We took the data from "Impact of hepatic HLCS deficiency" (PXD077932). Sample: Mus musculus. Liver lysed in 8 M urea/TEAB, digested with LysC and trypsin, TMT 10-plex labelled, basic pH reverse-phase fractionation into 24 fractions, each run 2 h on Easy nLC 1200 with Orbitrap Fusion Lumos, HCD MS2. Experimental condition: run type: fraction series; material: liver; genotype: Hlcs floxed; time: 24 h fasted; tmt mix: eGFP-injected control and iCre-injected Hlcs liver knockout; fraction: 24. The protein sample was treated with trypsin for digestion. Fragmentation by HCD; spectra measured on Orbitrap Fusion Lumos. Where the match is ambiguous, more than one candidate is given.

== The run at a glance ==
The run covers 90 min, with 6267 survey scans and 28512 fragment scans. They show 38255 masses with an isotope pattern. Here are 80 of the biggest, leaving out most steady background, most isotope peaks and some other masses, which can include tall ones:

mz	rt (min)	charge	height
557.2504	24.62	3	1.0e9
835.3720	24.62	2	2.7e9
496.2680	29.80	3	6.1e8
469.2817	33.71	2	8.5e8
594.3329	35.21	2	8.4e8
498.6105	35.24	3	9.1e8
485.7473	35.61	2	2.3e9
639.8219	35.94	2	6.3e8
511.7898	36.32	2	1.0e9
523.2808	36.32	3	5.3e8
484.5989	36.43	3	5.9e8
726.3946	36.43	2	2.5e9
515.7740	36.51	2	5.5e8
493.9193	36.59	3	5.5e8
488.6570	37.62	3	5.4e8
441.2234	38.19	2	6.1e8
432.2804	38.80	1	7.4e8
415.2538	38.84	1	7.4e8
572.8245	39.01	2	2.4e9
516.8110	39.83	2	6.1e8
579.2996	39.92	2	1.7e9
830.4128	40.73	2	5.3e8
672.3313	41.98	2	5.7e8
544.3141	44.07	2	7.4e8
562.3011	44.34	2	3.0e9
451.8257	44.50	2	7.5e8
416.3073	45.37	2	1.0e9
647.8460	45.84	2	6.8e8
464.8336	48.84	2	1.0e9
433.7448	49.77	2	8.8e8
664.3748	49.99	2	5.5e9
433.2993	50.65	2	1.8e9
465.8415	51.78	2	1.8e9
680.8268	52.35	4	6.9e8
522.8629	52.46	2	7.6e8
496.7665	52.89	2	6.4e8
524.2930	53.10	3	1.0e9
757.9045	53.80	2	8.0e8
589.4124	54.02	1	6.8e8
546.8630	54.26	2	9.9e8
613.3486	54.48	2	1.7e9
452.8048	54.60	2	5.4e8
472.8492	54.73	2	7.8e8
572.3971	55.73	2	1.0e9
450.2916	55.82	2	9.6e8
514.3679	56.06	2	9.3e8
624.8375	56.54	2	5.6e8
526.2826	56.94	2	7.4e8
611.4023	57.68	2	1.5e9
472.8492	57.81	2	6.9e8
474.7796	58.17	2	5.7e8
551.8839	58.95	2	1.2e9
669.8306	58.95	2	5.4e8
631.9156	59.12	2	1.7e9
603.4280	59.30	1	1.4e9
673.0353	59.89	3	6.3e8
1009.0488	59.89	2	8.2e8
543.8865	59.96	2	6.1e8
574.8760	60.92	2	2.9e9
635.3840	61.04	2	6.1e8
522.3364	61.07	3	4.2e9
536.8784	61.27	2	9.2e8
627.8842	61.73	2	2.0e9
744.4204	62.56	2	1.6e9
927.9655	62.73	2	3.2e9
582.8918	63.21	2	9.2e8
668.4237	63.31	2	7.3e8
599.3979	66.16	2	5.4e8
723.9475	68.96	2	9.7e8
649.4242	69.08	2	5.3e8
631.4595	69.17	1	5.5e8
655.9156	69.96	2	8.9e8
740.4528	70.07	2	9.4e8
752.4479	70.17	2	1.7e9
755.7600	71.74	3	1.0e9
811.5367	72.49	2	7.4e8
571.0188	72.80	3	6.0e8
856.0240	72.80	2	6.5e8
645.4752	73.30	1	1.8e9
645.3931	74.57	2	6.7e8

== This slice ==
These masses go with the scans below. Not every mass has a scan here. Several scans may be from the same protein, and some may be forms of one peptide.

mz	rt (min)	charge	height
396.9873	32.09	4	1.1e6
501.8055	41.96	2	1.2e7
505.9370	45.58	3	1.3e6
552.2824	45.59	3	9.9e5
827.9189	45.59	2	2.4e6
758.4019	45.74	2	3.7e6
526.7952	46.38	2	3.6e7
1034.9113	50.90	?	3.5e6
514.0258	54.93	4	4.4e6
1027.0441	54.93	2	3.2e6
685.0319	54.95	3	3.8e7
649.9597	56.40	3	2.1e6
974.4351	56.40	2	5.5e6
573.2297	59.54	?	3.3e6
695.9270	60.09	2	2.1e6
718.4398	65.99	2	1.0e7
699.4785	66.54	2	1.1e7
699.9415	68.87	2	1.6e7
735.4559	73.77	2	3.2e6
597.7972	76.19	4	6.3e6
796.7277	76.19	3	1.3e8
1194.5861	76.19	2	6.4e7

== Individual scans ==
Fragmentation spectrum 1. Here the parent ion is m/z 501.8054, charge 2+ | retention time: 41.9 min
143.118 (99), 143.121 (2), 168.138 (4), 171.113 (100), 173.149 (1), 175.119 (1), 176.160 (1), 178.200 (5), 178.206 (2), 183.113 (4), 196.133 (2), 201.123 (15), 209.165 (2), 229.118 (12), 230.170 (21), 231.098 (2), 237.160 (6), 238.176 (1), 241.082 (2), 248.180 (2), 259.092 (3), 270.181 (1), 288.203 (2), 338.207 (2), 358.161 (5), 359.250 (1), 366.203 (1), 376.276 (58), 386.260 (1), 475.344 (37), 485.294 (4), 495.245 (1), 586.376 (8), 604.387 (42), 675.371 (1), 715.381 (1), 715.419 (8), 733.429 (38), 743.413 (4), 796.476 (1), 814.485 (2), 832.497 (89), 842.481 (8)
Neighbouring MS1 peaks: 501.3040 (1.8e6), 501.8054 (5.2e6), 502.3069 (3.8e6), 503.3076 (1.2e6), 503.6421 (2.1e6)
Match: unassigned

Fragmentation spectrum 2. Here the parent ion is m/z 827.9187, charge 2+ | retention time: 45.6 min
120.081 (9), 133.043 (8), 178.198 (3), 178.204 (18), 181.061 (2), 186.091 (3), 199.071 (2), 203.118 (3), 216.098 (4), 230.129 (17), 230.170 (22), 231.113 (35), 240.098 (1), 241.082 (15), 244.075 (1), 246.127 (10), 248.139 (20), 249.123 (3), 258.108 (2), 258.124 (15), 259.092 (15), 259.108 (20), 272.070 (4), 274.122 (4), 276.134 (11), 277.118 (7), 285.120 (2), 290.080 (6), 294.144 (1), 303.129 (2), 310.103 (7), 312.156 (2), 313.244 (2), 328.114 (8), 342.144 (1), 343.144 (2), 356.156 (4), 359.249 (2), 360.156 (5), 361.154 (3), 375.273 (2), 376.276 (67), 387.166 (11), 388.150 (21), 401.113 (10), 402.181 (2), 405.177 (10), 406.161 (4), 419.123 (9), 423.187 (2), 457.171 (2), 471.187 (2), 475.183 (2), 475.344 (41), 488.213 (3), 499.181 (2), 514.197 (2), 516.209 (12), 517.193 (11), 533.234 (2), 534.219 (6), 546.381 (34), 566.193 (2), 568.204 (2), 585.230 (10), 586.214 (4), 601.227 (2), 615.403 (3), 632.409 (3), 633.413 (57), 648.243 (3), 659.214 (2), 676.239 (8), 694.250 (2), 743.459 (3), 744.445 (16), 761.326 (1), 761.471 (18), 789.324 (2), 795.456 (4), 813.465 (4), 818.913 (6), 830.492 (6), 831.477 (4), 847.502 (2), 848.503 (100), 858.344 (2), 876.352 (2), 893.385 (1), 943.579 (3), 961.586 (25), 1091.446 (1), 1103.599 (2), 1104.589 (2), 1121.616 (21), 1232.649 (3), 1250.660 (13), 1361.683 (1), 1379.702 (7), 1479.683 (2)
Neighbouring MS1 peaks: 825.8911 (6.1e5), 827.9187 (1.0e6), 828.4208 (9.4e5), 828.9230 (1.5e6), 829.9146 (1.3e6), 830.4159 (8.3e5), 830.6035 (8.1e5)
Match: QFEEC[+57.0215]ISQSAVK[+229.1629] - confident
Ions assigned:
mz,ion
120.081,Imm-F
133.043,Imm-C(cam)
216.098,int. SQ
230.170,intact tag
241.082,int. EE-H2O
246.127,int. C[+57.0215]I-CO
248.139,a2
249.123,int. FE-CO
258.124,b2-H2O
259.092,int. EE
259.108,b2-NH3
272.070,int. EC[+57.0215]-H2O
274.122,int. C[+57.0215]I
276.134,b2
277.118,int. FE
285.120,int. SQS-H2O
290.080,int. EC[+57.0215]
303.129,int. SQS
343.144,int. C[+57.0215]IS-H2O
359.249,y1-NH3
361.154,int. C[+57.0215]IS
376.276,y1
387.166,b3-H2O
388.150,b3-NH3
401.113,int. EEC[+57.0215]-H2O
405.177,b3
406.161,int. FEE
419.123,int. EEC[+57.0215]
475.344,y2
516.209,b4-H2O
517.193,b4-NH3
534.219,b4
546.381,y3
566.193,int. FEEC[+57.0215]
615.403,y4-H2O
633.413,y4
676.239,b5-H2O
694.250,b5
743.459,y5-H2O
744.445,y5-NH3
761.471,y5
789.324,b6-H2O
818.913,precursor-H2O^2+
830.492,y6-H2O
831.477,y6-NH3
848.503,y6
876.352,b7-H2O
943.579,y7-H2O
961.586,y7
1091.446,b9-H2O
1103.599,y8-H2O
1104.589,y8-NH3
1121.616,y8
1232.649,y9-H2O
1250.660,y9
1361.683,y10-H2O
1379.702,y10

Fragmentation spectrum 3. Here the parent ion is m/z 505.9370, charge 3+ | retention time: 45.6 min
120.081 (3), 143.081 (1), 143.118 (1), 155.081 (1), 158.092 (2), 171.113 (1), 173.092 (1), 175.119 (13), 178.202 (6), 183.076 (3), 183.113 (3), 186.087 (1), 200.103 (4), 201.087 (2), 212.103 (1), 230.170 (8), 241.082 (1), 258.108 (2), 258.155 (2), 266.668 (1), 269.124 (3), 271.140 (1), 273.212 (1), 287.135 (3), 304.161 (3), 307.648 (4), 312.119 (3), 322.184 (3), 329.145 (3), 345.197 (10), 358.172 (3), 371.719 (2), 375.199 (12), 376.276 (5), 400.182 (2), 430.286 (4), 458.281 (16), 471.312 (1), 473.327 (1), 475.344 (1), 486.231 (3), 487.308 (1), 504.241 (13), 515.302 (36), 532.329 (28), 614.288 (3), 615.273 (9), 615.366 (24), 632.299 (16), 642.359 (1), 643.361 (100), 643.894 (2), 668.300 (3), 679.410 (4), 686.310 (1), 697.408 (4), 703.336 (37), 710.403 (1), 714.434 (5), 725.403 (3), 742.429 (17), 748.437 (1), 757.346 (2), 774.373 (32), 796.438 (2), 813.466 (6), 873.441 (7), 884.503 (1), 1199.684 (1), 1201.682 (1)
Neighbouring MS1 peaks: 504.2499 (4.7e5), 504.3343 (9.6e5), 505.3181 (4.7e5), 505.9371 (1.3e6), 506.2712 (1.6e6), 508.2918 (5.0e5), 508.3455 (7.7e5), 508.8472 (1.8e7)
Match: [+229.1629]-DLGQVAAQEAER - confident
Ions assigned:
mz,ion
143.081,int. AA
143.118,int. LG-CO
158.092,y1-NH3
171.113,int. LG
173.092,int. EA-CO
175.119,y1
183.076,int. EA-H2O
186.087,int. GQ
200.103,int. AQ
201.087,int. EA
230.170,intact tag
258.108,int. QE
271.140,int. AAQ
287.135,y2-NH3
304.161,y2
307.648,y5-H2O^2+
329.145,int. AQE
345.197,b1
358.172,y3-NH3
375.199,y3
400.182,int. AAQE
430.286,a2
458.281,b2
486.231,y4-H2O
487.308,a3
504.241,y4
515.302,b3
614.288,y5-H2O
615.273,y5-NH3
615.366,a4
632.299,y5
643.361,b4
686.310,y6-NH3
703.336,y6
714.434,a5
725.403,b5-NH3
742.429,b5
757.346,y7-NH3
774.373,y7
796.438,b6-NH3
813.466,b6
873.441,y8
884.503,b7

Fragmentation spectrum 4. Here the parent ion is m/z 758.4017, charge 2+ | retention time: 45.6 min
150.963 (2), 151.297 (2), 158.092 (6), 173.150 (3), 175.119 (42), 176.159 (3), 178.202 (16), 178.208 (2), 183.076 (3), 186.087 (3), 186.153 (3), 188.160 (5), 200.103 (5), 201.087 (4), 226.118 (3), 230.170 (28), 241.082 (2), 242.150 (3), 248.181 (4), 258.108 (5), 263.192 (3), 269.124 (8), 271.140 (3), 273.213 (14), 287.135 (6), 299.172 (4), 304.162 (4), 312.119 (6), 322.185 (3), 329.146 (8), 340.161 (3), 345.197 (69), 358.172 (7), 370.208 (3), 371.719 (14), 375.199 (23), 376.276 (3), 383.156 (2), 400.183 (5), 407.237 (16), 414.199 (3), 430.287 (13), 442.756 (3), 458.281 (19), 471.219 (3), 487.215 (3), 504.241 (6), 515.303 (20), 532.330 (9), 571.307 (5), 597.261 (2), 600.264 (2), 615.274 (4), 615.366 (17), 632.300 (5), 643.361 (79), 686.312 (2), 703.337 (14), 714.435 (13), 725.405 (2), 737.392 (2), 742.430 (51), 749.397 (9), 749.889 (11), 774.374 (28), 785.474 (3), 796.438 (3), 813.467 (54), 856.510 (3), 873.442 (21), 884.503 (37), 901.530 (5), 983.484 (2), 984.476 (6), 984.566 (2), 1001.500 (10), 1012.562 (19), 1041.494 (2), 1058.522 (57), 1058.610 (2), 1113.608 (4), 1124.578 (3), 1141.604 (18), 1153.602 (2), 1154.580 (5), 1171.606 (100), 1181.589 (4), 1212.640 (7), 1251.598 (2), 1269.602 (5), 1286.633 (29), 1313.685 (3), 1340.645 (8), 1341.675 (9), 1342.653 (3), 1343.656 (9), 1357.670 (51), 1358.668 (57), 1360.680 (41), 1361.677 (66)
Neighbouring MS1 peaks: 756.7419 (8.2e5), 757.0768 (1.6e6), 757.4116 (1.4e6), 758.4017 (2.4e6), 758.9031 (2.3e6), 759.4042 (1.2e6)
Same neutral mass as scan 3, at another charge and at about the same time. The peaks in common include scan 3's y1, y2, y3, y4, y5, y6, y7 and y8.
Match: [+229.1629]-DLGQVAAQEAER - confident
Ions assigned:
mz,ion
158.092,y1-NH3
175.119,y1
183.076,int. EA-H2O
186.087,int. GQ
200.103,int. AQ
201.087,int. EA
230.170,intact tag
242.150,int. VAA
258.108,int. QE
271.140,int. AAQ
287.135,y2-NH3
299.172,int. LGQ
304.162,y2
329.146,int. AQE
345.197,b1
358.172,y3-NH3
370.208,int. QVAA
375.199,y3
400.183,int. AAQE
430.287,a2
458.281,b2
487.215,y4-NH3
504.241,y4
515.303,b3
615.274,y5-NH3
615.366,a4
632.300,y5
643.361,b4
686.312,y6-NH3
703.337,y6
714.435,a5
725.405,b5-NH3
742.430,b5
749.397,precursor-H2O^2+
749.889,precursor-NH3^2+
774.374,y7
785.474,a6
796.438,b6-NH3
813.467,b6
856.510,a7
873.442,y8
884.503,b7
983.484,y9-H2O
984.476,y9-NH3
984.566,a8
1001.500,y9
1012.562,b8
1041.494,y10-NH3
1058.522,y10
1113.608,a9
1124.578,b9-NH3
1141.604,b9
1153.602,y11-H2O
1154.580,y11-NH3
1171.606,y11
1212.640,b10
1313.685,a11
1341.675,b11

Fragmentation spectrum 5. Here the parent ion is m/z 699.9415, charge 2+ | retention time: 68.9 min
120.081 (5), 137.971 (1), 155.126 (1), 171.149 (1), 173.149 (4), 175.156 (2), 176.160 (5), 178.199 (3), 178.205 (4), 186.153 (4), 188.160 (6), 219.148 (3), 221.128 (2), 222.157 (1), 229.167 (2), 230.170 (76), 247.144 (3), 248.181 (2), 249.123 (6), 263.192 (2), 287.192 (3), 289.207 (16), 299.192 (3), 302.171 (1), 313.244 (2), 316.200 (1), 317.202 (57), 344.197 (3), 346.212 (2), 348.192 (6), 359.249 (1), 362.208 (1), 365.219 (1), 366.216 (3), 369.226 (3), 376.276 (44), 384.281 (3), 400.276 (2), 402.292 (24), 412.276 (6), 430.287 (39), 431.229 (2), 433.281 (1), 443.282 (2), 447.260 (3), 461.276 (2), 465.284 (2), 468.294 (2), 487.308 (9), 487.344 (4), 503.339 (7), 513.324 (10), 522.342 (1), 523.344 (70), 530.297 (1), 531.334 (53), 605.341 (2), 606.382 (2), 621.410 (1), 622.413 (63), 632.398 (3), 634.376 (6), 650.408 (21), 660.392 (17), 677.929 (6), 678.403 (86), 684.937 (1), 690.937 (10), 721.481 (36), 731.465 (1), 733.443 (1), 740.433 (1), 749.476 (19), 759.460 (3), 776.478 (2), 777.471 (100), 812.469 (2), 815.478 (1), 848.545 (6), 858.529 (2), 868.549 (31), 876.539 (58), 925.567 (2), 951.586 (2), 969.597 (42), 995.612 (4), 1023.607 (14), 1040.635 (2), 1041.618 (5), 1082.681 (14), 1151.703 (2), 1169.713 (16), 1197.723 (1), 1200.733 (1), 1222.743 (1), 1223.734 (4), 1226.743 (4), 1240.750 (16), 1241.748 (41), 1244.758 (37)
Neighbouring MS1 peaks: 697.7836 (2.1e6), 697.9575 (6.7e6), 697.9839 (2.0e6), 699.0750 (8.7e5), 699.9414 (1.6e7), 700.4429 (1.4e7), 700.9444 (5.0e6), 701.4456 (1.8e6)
Match: [+229.1629]-SITFVVFK[+229.1629] - confident
Ions assigned:
mz,ion
120.081,Imm-F
219.148,int. FV-CO
221.128,int. TF-CO
230.170,intact tag
247.144,int. FV
249.123,int. TF
289.207,a1
317.202,b1
344.197,int. ITF-H2O
346.212,int. FVV
348.192,int. TFV
359.249,y1-NH3
362.208,int. ITF
376.276,y1
402.292,a2
412.276,b2-H2O
430.287,b2
447.260,int. TFVV
461.276,int. ITFV
503.339,a3
513.324,b3-H2O
523.344,y2
531.334,b3
622.413,y3
650.408,a4
660.392,b4-H2O
678.403,b4
690.937,precursor-H2O^2+
721.481,y4
749.476,a5
759.460,b5-H2O
777.471,b5
848.545,a6
858.529,b6-H2O
868.549,y5
876.539,b6
951.586,y6-H2O
969.597,y6
995.612,a7
1023.607,b7
1082.681,y7

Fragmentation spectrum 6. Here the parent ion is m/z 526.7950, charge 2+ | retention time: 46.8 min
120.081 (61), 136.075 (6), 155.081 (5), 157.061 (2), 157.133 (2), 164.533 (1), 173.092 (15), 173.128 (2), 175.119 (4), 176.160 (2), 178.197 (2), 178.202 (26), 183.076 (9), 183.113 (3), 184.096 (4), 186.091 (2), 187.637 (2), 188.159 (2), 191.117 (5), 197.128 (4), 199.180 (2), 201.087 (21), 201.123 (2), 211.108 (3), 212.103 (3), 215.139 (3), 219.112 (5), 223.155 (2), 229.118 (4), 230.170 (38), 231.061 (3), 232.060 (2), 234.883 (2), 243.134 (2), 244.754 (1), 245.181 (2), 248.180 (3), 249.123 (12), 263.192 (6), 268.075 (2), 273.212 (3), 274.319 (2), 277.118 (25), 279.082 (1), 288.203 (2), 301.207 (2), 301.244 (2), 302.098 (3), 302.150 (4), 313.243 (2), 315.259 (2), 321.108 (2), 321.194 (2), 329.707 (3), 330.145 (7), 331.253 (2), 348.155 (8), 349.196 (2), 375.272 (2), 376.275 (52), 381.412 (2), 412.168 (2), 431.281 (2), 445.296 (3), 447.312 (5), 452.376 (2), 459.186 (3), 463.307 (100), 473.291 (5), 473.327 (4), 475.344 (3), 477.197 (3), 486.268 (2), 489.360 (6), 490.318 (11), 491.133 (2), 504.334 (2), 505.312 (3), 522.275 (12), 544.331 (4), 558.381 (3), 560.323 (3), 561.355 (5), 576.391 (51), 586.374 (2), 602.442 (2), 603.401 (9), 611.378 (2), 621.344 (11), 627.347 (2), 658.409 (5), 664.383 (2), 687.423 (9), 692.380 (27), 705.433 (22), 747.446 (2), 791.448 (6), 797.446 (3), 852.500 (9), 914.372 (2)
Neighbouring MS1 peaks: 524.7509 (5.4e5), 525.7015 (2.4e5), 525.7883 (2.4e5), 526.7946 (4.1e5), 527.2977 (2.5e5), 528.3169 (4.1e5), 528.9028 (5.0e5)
Match: EAFEISK[+229.1629] - confident
Ions assigned:
mz,ion
120.081,Imm-F
173.092,a2
173.128,int. IS-CO
183.076,b2-H2O
183.113,int. IS-H2O
191.117,int. AF-CO
201.087,b2
201.123,int. IS
215.139,int. EI-CO
219.112,int. AF
230.170,intact tag
243.134,int. EI
249.123,int. FE-CO
277.118,int. FE
330.145,b3-H2O
348.155,b3
376.275,y1
445.296,y2-H2O
459.186,b4-H2O
463.307,y2
477.197,b4
558.381,y3-H2O
576.391,y3
687.423,y4-H2O
705.433,y4
852.500,y5

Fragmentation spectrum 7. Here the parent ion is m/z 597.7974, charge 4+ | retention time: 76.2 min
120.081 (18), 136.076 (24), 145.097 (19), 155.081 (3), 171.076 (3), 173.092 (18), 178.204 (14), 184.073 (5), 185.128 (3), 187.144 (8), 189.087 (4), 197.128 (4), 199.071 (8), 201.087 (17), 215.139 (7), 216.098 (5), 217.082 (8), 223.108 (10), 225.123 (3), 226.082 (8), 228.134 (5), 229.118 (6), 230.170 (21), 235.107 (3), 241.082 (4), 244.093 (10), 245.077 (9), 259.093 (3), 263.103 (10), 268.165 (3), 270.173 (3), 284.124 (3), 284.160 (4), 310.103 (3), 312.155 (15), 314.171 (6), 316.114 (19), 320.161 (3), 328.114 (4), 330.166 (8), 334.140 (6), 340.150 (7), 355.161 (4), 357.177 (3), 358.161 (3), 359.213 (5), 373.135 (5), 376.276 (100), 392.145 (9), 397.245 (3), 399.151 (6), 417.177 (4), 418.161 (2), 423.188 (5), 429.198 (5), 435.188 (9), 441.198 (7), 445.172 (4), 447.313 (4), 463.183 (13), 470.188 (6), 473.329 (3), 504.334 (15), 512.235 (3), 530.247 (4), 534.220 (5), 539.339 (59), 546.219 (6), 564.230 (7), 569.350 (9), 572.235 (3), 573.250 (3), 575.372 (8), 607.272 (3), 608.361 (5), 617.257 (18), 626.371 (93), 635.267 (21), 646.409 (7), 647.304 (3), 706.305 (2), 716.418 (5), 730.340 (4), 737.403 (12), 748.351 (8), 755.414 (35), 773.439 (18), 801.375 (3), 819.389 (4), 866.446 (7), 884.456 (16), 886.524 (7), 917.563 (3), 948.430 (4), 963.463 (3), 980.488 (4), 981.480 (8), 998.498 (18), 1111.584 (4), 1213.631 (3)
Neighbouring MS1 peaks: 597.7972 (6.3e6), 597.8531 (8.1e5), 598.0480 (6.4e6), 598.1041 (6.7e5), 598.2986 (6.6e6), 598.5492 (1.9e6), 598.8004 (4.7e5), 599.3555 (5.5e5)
Match: TAFDEAIAELDTLNEESYK[+229.1629] - confident
Ions assigned:
mz,ion
120.081,Imm-F
136.076,Imm-Y
145.097,a2
155.081,b2-H2O
173.092,b2
185.128,int. AI
187.144,int. TL-CO
189.087,int. DT-CO
197.128,int. TL-H2O
199.071,int. DT-H2O
201.087,int. EA
215.139,int. TL
216.098,int. NE-CO
217.082,int. DT
226.082,int. NE-H2O
228.134,int. LN
229.118,int. LD
230.170,intact tag
235.107,int. FD-CO
241.082,int. EE-H2O
244.093,int. NE
245.077,int. DE
259.093,int. EE
263.103,int. FD
270.173,y2^2+
312.155,int. LDT-H2O
314.171,int. EAI
316.114,int. DEA
320.161,b3
330.166,int. LDT
334.140,int. AFD
340.150,int. ELD-H2O
357.177,int. LNE
358.161,int. ELD
373.135,int. NEE
376.276,y1
392.145,int. FDE
417.177,b4-H2O
429.198,int. DEAI
435.188,b4
463.183,int. AFDE
539.339,y2
546.219,b5-H2O
564.230,b5
607.272,a6
608.361,y3-H2O
617.257,b6-H2O
626.371,y3
635.267,b6
730.340,b7-H2O
737.403,y4-H2O
748.351,b7
755.414,y4
801.375,b8-H2O
819.389,b8
866.446,y5-H2O
884.456,y5
948.430,b9
980.488,y6-H2O
981.480,y6-NH3
998.498,y6
1111.584,y7

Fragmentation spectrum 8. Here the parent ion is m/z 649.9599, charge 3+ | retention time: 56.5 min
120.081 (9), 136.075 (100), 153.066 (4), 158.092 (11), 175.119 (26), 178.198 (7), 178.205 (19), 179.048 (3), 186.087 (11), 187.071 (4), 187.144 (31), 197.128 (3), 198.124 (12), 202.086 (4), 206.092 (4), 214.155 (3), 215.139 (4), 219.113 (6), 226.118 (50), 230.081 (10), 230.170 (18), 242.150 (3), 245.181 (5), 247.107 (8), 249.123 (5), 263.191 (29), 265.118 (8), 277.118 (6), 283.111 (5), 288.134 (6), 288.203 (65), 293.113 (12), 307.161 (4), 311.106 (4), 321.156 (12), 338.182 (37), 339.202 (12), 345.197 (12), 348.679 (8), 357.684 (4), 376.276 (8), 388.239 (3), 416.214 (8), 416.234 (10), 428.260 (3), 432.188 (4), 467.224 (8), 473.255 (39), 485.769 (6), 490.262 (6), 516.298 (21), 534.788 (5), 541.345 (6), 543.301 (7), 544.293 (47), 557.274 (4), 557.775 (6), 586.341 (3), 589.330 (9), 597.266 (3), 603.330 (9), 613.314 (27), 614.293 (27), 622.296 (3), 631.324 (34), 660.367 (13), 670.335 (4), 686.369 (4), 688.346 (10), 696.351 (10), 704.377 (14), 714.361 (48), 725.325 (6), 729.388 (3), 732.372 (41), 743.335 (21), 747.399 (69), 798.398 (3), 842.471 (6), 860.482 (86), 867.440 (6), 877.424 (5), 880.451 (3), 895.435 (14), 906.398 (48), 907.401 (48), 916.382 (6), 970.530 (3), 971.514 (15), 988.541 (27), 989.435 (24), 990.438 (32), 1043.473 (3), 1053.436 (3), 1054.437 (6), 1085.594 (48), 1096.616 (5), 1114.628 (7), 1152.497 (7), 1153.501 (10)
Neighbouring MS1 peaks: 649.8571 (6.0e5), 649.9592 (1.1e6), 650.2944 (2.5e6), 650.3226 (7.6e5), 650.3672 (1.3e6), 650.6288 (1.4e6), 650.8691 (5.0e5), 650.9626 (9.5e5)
Match: [+229.1629]-DAGASTYM[+15.9949]YEFEYR - confident
Ions assigned:
mz,ion
120.081,Imm-F
136.075,Imm-Y
158.092,y1-NH3
175.119,y1
230.170,intact tag
321.156,y2-NH3
338.182,y2
345.197,b1
388.239,a2
416.234,b2
467.224,y3
473.255,b3
516.298,a4
544.293,b4
597.266,y4-NH3
603.330,a5
613.314,b5-H2O
614.293,y4
631.324,b5
704.377,a6
714.361,b6-H2O
725.325,y5-H2O
732.372,b6
743.335,y5
867.440,a7
877.424,b7-H2O
895.435,b7
906.398,y6
907.401,y6 M+1
989.435,y7-CH4SO
1053.436,y7
1152.497,y8-CH4SO
1153.501,y8-CH4SO M+1

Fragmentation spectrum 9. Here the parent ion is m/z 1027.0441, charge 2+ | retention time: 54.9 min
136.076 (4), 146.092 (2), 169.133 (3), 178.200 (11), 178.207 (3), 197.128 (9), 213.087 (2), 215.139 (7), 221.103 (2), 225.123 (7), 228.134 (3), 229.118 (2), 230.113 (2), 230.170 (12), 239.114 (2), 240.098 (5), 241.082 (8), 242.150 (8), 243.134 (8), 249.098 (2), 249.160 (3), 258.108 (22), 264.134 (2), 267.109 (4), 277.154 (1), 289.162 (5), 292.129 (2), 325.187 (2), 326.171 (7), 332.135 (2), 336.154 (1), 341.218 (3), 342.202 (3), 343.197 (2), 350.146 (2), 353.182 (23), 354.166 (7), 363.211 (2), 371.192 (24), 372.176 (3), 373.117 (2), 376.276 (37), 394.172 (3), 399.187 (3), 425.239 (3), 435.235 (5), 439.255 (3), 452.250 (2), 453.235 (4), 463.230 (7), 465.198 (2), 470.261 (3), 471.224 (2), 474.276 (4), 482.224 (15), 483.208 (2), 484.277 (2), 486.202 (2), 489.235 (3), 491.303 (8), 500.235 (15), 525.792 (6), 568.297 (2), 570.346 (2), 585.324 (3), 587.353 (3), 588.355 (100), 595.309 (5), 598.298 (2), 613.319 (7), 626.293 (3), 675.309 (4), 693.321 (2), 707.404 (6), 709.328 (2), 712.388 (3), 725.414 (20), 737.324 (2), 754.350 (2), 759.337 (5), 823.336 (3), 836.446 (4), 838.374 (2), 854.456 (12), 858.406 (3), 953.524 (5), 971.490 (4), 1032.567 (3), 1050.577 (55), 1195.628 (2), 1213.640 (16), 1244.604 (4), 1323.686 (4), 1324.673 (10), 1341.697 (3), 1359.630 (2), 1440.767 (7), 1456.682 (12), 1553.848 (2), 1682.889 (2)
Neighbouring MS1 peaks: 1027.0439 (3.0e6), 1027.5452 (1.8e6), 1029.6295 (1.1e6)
Match: ELQELVQYPVEHPDK[+229.1629] - confident
Ions assigned:
mz,ion
136.076,Imm-Y
169.133,int. PV-CO
197.128,int. PV
213.087,int. PD
215.139,a2
225.123,b2-H2O
228.134,int. VQ
229.118,int. VE
230.113,int. QE-CO
230.170,intact tag
239.114,int. EH-CO
240.098,int. QE-H2O
242.150,int. LQ
243.134,b2
249.098,int. EH-H2O
258.108,int. QE
264.134,int. QY-CO
267.109,int. EH
292.129,int. QY
326.171,int. PVE
341.218,int. LVQ
342.202,int. ELV
343.197,a3
350.146,int. HPD
353.182,b3-H2O
354.166,b3-NH3
371.192,b3
376.276,y1
463.230,int. PVEH
470.261,int. QELV
474.276,y2-NH3
482.224,b4-H2O
483.208,b4-NH3
484.277,int. LQEL
489.235,int. YPVE
491.303,y2
500.235,b4
525.792,y7^2+
570.346,y3-H2O
585.324,a5
588.355,y3
595.309,b5-H2O
613.319,b5
675.309,int. PVEHPD
707.404,y4-H2O
712.388,b6
725.414,y4
836.446,y5-H2O
854.456,y5
953.524,y6
1032.567,y7-H2O
1050.577,y7
1195.628,y8-H2O
1213.640,y8
1323.686,y9-H2O
1324.673,y9-NH3
1341.697,y9
1440.767,y10
1553.848,y11
1682.889,y12

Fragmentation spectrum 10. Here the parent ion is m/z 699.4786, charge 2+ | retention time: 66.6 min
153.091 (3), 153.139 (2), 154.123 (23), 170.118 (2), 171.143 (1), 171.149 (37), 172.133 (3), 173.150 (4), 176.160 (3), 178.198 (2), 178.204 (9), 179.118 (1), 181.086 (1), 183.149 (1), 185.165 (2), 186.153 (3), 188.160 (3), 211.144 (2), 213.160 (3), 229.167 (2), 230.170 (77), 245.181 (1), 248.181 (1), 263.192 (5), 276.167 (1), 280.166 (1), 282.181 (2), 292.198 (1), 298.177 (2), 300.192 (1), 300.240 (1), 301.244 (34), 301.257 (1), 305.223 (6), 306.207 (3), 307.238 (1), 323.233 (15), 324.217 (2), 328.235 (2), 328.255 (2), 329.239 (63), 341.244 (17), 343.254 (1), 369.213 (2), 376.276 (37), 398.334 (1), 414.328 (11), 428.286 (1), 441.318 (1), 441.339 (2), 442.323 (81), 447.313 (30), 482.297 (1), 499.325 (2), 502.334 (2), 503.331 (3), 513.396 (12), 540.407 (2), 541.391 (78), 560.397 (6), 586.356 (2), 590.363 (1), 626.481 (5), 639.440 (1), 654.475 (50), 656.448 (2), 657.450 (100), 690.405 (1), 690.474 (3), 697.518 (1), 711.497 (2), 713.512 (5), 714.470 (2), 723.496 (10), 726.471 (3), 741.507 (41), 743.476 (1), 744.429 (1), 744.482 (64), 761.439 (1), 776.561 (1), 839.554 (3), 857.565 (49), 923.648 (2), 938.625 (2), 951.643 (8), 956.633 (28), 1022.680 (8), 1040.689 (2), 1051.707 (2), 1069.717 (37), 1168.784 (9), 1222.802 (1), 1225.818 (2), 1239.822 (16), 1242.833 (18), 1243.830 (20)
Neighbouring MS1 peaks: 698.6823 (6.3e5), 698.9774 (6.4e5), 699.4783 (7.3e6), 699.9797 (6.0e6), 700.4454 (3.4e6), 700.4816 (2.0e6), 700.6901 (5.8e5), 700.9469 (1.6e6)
Match: [+229.1629]-VLVLSPLAK[+229.1629] - confident
Ions assigned:
mz,ion
183.149,int. PL-CO
185.165,int. LV-CO
211.144,int. PL
213.160,int. LV
230.170,intact tag
280.166,int. LSP-H2O
282.181,int. PLA
298.177,int. LSP
300.192,int. VLS
301.244,a1
329.239,b1
369.213,int. SPLA
376.276,y1
414.328,a2
442.323,b2
447.313,y2
513.396,a3
541.391,b3
560.397,y3
626.481,a4
639.440,y4-H2O
654.475,b4
657.450,y4
690.474,precursor-H2O^2+
713.512,a5
723.496,b5-H2O
726.471,y5-H2O
741.507,b5
744.482,y5
839.554,y6-H2O
857.565,y6
923.648,a7
938.625,y7-H2O
951.643,b7
956.633,y7
1022.680,b8
1051.707,y8-H2O
1069.717,y8

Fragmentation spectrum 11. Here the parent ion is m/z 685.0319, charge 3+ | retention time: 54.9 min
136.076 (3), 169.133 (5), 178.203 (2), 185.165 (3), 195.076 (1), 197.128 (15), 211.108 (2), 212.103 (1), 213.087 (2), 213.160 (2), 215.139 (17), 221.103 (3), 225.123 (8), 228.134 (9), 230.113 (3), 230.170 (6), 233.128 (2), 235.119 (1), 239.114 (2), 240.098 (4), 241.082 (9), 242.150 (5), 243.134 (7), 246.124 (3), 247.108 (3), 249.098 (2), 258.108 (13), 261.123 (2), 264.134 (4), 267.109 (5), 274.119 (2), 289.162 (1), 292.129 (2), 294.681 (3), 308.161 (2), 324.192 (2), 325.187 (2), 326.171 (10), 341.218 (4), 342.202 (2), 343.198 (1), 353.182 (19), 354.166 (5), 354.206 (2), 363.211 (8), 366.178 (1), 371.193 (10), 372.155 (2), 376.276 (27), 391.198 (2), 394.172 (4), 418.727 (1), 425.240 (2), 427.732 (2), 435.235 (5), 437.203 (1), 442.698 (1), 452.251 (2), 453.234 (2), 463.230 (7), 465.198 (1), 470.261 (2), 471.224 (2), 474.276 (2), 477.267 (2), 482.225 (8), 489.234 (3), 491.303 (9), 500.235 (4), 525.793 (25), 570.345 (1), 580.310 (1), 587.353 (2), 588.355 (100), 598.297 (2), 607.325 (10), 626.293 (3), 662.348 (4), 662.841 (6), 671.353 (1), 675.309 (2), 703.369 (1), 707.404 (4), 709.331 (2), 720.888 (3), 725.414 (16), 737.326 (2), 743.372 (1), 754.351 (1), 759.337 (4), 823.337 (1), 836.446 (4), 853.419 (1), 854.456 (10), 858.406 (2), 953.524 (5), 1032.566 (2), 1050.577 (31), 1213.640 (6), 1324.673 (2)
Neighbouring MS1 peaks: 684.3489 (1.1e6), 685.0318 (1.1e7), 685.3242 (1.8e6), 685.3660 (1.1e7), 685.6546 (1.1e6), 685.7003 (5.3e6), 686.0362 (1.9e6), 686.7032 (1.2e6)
Same neutral mass as scan 9, at another charge and at about the same time. Shared peaks include that scan's y2, y3, y4, y5, y6, y7, y7^2+ and y8.
Match: ELQELVQYPVEHPDK[+229.1629] - confident
Ions assigned:
mz,ion
136.076,Imm-Y
169.133,int. PV-CO
185.165,int. LV-CO
197.128,int. PV
213.087,int. PD
213.160,int. LV
215.139,a2
225.123,b2-H2O
228.134,int. VQ
230.113,int. QE-CO
230.170,intact tag
233.128,int. YP-CO
235.119,int. HP
239.114,int. EH-CO
240.098,int. QE-H2O
242.150,int. LQ
243.134,b2
249.098,int. EH-H2O
258.108,int. QE
261.123,int. YP
264.134,int. QY-CO
267.109,int. EH
292.129,int. QY
294.681,y3^2+
308.161,int. PVE-H2O
324.192,int. ELV-H2O
326.171,int. PVE
341.218,int. LVQ
342.202,int. ELV
343.198,a3
353.182,b3-H2O
354.166,b3-NH3
354.206,y4-H2O^2+
363.211,y4^2+
366.178,int. VEH
371.193,b3
376.276,y1
391.198,int. VQY
418.727,y5-H2O^2+
427.732,y5^2+
463.230,int. PVEH
470.261,int. QELV
474.276,y2-NH3
477.267,y6^2+
482.225,b4-H2O
489.234,int. YPVE
491.303,y2
500.235,b4
525.793,y7^2+
570.345,y3-H2O
588.355,y3
607.325,y8^2+
662.348,y9-H2O^2+
662.841,y9-NH3^2+
671.353,y9^2+
675.309,int. PVEHPD
707.404,y4-H2O
720.888,y10^2+
725.414,y4
836.446,y5-H2O
854.456,y5
953.524,y6
1032.566,y7-H2O
1050.577,y7
1213.640,y8
1324.673,y9-NH3

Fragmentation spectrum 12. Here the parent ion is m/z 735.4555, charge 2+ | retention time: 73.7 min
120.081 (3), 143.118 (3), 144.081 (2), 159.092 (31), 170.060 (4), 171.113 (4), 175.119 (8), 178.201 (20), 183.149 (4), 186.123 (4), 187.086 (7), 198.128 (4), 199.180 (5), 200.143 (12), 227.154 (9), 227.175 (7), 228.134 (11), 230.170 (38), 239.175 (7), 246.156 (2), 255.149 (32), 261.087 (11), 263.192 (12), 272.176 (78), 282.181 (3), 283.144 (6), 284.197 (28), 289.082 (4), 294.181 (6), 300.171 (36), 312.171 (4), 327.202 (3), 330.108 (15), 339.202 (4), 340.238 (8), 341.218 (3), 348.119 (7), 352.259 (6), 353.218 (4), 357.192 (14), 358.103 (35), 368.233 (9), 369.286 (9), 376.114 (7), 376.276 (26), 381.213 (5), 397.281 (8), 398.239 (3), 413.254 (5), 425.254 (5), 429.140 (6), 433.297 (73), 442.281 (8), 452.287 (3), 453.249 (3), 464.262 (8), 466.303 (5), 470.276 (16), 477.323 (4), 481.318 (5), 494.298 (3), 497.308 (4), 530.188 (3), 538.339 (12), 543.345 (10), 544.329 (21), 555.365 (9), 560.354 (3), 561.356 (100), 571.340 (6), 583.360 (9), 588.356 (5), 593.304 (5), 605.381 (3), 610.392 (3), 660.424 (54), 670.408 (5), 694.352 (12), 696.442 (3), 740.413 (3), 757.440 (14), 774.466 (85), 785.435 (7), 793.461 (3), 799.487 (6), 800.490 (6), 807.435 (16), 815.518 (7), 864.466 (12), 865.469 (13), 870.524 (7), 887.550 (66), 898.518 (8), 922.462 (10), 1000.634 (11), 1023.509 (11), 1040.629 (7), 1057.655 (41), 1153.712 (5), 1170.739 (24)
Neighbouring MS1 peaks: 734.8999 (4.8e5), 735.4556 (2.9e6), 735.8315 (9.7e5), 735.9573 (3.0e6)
Match: WLLGLLNVQGK[+229.1629] - confident
Ions assigned:
mz,ion
143.118,int. LG-CO
159.092,Imm-W
171.113,int. LG
199.180,int. LL-CO
227.175,int. LL
228.134,int. LN
230.170,intact tag
272.176,a2
284.197,int. LLG
300.171,b2
327.202,int. LNV
341.218,int. LLN
376.276,y1
397.281,int. LLGL
398.239,int. GLLN
413.254,b3
433.297,y2
442.281,a4
470.276,b4
543.345,y3-H2O
544.329,y3-NH3
555.365,a5
561.356,y3
583.360,b5
660.424,y4
696.442,b6
757.440,y5-NH3
774.466,y5
793.461,b7-NH3
870.524,y6-NH3
887.550,y6
1000.634,y7
1040.629,y8-NH3
1057.655,y8
1153.712,y9-NH3
1170.739,y9

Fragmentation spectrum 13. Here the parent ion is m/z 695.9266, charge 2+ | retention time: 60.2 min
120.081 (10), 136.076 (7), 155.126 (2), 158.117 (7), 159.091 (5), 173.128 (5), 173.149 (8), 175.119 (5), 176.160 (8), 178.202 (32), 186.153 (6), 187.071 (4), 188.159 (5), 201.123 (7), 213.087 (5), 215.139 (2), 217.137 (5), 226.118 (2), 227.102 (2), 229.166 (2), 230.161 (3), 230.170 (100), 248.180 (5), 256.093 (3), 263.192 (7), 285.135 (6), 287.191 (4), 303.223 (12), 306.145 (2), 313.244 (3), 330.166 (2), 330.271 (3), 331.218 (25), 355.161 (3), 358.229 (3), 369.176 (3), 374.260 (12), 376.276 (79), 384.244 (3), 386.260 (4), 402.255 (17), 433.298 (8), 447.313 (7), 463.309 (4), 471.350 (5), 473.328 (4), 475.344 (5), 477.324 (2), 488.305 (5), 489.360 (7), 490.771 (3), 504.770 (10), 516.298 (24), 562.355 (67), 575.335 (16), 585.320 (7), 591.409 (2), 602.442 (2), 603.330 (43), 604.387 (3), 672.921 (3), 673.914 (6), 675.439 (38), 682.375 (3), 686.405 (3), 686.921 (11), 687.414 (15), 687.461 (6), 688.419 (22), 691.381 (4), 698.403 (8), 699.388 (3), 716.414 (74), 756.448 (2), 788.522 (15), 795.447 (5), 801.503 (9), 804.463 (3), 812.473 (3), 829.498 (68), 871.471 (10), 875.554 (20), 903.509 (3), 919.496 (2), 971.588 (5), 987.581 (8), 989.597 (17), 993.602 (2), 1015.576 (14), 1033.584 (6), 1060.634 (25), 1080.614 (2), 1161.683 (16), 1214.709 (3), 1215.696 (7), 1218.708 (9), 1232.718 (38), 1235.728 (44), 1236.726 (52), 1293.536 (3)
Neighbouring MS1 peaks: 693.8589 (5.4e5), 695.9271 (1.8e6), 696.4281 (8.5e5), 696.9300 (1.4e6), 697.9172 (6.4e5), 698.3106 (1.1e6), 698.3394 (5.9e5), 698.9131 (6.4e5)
Match: [+229.1629]-TANSLLWK[+229.1629] - confident
Ions assigned:
mz,ion
159.091,Imm-W
173.128,int. SL-CO
201.123,int. SL
230.170,intact tag
303.223,a1
331.218,b1
374.260,a2
376.276,y1
384.244,b2-H2O
402.255,b2
488.305,a3
516.298,b3
562.355,y2
575.335,a4
585.320,b4-H2O
603.330,b4
675.439,y3
686.921,precursor-H2O^2+
687.414,precursor-NH3^2+
688.419,a5
698.403,b5-H2O
699.388,b5-NH3
716.414,b5
788.522,y4
801.503,a6
812.473,b6-NH3
829.498,b6
875.554,y5
971.588,y6-H2O
987.581,a7
989.597,y6
1015.576,b7
1060.634,y7

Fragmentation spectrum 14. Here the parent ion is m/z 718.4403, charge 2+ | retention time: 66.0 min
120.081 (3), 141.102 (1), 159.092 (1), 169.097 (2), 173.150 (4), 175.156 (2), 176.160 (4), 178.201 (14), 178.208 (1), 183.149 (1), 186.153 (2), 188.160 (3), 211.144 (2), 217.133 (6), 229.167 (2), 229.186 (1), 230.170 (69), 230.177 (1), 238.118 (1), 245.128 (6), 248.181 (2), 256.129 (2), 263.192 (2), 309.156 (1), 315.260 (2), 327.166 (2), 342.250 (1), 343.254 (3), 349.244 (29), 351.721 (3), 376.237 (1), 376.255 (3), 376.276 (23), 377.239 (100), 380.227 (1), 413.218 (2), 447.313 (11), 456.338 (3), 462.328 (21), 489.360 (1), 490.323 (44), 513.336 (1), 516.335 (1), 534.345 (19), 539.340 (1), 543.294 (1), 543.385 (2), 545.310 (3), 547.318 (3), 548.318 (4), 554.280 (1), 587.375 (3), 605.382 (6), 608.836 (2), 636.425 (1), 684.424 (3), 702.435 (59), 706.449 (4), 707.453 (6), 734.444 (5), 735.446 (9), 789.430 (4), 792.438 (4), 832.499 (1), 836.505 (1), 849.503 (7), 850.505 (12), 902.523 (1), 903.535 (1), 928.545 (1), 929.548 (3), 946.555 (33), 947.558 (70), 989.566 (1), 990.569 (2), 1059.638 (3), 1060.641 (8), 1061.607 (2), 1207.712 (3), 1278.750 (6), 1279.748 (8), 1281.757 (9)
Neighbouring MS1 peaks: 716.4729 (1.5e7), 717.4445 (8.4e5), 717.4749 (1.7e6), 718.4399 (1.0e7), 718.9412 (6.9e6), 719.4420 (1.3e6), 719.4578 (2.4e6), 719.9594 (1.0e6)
Match: [+229.1629]-FIPFPASAK[+229.1629] - confident
Ions assigned:
mz,ion
120.081,Imm-F
141.102,int. PA-CO
169.097,int. PA
183.149,int. IP-CO
211.144,int. IP
217.133,int. PF-CO
230.170,intact tag
238.118,int. PAS-H2O
245.128,int. PF
256.129,int. PAS
327.166,int. PASA
349.244,a1
351.721,y5^2+
376.276,y1
377.239,b1
413.218,int. PFPA
447.313,y2
462.328,a2
490.323,b2
516.335,y3-H2O
534.345,y3
587.375,b3
605.382,y4
684.424,y5-H2O
702.435,y5
706.449,a4
734.444,b4
849.503,y6
928.545,y7-H2O
946.555,y7
989.566,b7
1059.638,y8

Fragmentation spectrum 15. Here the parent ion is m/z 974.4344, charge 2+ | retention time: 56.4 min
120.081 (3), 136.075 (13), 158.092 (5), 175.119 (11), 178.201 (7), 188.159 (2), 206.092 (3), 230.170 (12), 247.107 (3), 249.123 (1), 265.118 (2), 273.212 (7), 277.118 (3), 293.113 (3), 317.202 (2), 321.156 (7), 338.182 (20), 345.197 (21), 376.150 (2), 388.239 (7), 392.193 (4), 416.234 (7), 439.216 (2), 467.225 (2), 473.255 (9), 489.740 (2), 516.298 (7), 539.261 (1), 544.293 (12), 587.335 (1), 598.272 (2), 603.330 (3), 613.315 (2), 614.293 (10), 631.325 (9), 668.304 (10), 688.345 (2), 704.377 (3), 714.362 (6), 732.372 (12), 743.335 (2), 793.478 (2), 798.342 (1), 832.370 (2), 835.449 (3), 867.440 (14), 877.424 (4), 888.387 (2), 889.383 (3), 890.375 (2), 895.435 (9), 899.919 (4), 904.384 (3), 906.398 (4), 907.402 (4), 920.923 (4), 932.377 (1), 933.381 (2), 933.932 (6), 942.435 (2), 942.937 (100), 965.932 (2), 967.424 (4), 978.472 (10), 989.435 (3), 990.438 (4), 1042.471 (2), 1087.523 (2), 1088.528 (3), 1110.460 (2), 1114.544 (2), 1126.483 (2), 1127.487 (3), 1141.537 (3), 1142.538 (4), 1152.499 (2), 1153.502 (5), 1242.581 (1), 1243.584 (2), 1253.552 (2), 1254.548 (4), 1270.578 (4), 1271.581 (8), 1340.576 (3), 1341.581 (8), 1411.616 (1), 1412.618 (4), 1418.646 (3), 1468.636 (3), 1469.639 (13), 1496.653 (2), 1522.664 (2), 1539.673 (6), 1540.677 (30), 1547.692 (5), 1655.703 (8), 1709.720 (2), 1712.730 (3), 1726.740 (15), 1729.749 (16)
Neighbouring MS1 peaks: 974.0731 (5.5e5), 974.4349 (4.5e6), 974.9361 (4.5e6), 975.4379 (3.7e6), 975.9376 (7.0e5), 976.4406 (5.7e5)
Same neutral mass as scan 8, at another charge and at about the same time. Recurring here: that scan's b6, b7, y1, y2, y3, y4, y5 and y6.
Match: [+229.1629]-DAGASTYM[+15.9949]YEFEYR - confident
Ions assigned:
mz,ion
120.081,Imm-F
136.075,Imm-Y
158.092,y1-NH3
175.119,y1
230.170,intact tag
317.202,a1
321.156,y2-NH3
338.182,y2
345.197,b1
388.239,a2
416.234,b2
467.225,y3
473.255,b3
516.298,a4
544.293,b4
603.330,a5
613.315,b5-H2O
614.293,y4
631.325,b5
704.377,a6
714.362,b6-H2O
732.372,b6
743.335,y5
867.440,a7
877.424,b7-H2O
888.387,y6-H2O
895.435,b7
906.398,y6
907.402,y6 M+1
942.435,precursor-CH4SO^2+
978.472,b8-CH4SO
989.435,y7-CH4SO
1042.471,b8
1141.537,b9-CH4SO
1152.499,y8-CH4SO
1253.552,y9-CH4SO
1270.578,b10-CH4SO
1340.576,y10-CH4SO
1411.616,y11-CH4SO
1468.636,y12-CH4SO
1539.673,y13-CH4SO

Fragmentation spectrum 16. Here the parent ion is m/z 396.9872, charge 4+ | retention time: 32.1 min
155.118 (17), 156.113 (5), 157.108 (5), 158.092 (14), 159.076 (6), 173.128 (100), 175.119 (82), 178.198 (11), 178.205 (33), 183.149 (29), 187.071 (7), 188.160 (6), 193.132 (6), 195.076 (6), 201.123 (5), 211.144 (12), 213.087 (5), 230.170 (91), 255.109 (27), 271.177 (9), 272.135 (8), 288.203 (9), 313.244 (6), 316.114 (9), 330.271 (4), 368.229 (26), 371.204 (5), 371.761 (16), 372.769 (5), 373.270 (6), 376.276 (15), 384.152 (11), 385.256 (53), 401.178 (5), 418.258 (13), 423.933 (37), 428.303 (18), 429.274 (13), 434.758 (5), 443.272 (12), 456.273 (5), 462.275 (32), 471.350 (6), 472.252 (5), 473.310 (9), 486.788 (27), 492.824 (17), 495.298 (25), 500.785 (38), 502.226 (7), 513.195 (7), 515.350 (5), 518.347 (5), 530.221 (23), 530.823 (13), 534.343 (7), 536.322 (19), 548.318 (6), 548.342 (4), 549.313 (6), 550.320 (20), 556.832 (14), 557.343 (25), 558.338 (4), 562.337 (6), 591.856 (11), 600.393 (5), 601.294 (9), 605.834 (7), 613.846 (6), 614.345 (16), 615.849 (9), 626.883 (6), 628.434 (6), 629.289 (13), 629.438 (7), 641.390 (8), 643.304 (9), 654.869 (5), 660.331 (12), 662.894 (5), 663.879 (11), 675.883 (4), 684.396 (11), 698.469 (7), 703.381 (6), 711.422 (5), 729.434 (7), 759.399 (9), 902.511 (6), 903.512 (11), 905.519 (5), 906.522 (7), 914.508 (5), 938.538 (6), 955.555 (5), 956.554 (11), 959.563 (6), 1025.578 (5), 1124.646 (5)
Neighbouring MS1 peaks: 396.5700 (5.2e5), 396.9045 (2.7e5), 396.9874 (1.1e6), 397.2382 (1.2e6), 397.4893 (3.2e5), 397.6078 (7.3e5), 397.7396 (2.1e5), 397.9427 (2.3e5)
Match: TVDREELK[+229.1629]PIR - confident
Ions assigned:
mz,ion
157.108,y1-H2O
158.092,y1-NH3
173.128,a2
175.119,y1
193.132,y3^2+
201.123,b2
230.170,intact tag
271.177,y2-NH3
288.203,y2
368.229,y3-NH3
371.204,int. VDR
371.761,y4^2+
385.256,y3
401.178,int. DRE
423.933,y8^3+
428.303,y5^2+
462.275,y9^3+
472.252,b4
492.824,y6^2+
495.298,y10^3+
530.221,int. DREE
548.342,y7-H2O^2+
557.343,y7^2+
600.393,int. ELK[+229.1629]
601.294,b5
626.883,y8-NH3^2+
684.396,y9-NH3^2+
729.434,int. EELK[+229.1629]

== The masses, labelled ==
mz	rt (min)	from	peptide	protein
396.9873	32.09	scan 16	TVDREELK[+229.1629]PIR	Cpt1a
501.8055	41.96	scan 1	unlabelled	-
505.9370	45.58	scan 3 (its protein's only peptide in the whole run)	[+229.1629]-DLGQVAAQEAER	Mri1 (rests on one peptide)
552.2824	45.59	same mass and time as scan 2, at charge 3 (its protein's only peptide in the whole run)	QFEEC[+57.0215]ISQSAVK[+229.1629]	Mfn2 (rests on one peptide)
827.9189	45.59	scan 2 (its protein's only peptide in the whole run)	QFEEC[+57.0215]ISQSAVK[+229.1629]	Mfn2 (rests on one peptide)
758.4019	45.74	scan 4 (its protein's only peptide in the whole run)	[+229.1629]-DLGQVAAQEAER	Mri1 (rests on one peptide)
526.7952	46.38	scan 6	EAFEISK[+229.1629]	Ywhab (or a close relative)
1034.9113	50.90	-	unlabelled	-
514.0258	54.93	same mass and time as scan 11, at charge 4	ELQELVQYPVEHPDK[+229.1629]	Vcp
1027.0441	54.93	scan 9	ELQELVQYPVEHPDK[+229.1629]	Vcp
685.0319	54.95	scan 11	ELQELVQYPVEHPDK[+229.1629]	Vcp
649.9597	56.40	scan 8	[+229.1629]-DAGASTYM[+15.9949]YEFEYR	Ces1d
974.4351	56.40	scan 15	[+229.1629]-DAGASTYM[+15.9949]YEFEYR	Ces1d
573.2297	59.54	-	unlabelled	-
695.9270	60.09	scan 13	[+229.1629]-TANSLLWK[+229.1629]	Ces1d
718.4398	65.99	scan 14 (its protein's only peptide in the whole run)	[+229.1629]-FIPFPASAK[+229.1629]	Tapbp (rests on one peptide)
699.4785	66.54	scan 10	[+229.1629]-VLVLSPLAK[+229.1629]	Ces1d (or a close relative)
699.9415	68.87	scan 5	[+229.1629]-SITFVVFK[+229.1629]	Cpt1a
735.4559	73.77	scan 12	WLLGLLNVQGK[+229.1629]	Mlycd
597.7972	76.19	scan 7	TAFDEAIAELDTLNEESYK[+229.1629]	Ywhab
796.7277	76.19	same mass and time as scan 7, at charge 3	TAFDEAIAELDTLNEESYK[+229.1629]	Ywhab
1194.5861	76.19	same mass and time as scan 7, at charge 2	TAFDEAIAELDTLNEESYK[+229.1629]	Ywhab

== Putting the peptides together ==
- Scans 5 and 16: 2 peptides of Carnitine O-palmitoyltransferase 1, liver isoform (Cpt1a, P97742). These scans cover residues 285-295 and 456-463 of its 773 residues.
- Scans 6 and 7: 2 peptides of 14-3-3 protein beta/alpha (Ywhab, Q9CQV8). These scans cover residues 153-159 and 196-214 of its 246 residues. 1 of the peptides could also come from a close relative.
- Scans 8, 10, 13 and 15: 3 peptides of Carboxylesterase 1D (Ces1d, Q8VCT4). These scans cover residues 229-237, 375-382 and 437-450 of its 565 residues. 1 of the peptides could also come from a close relative.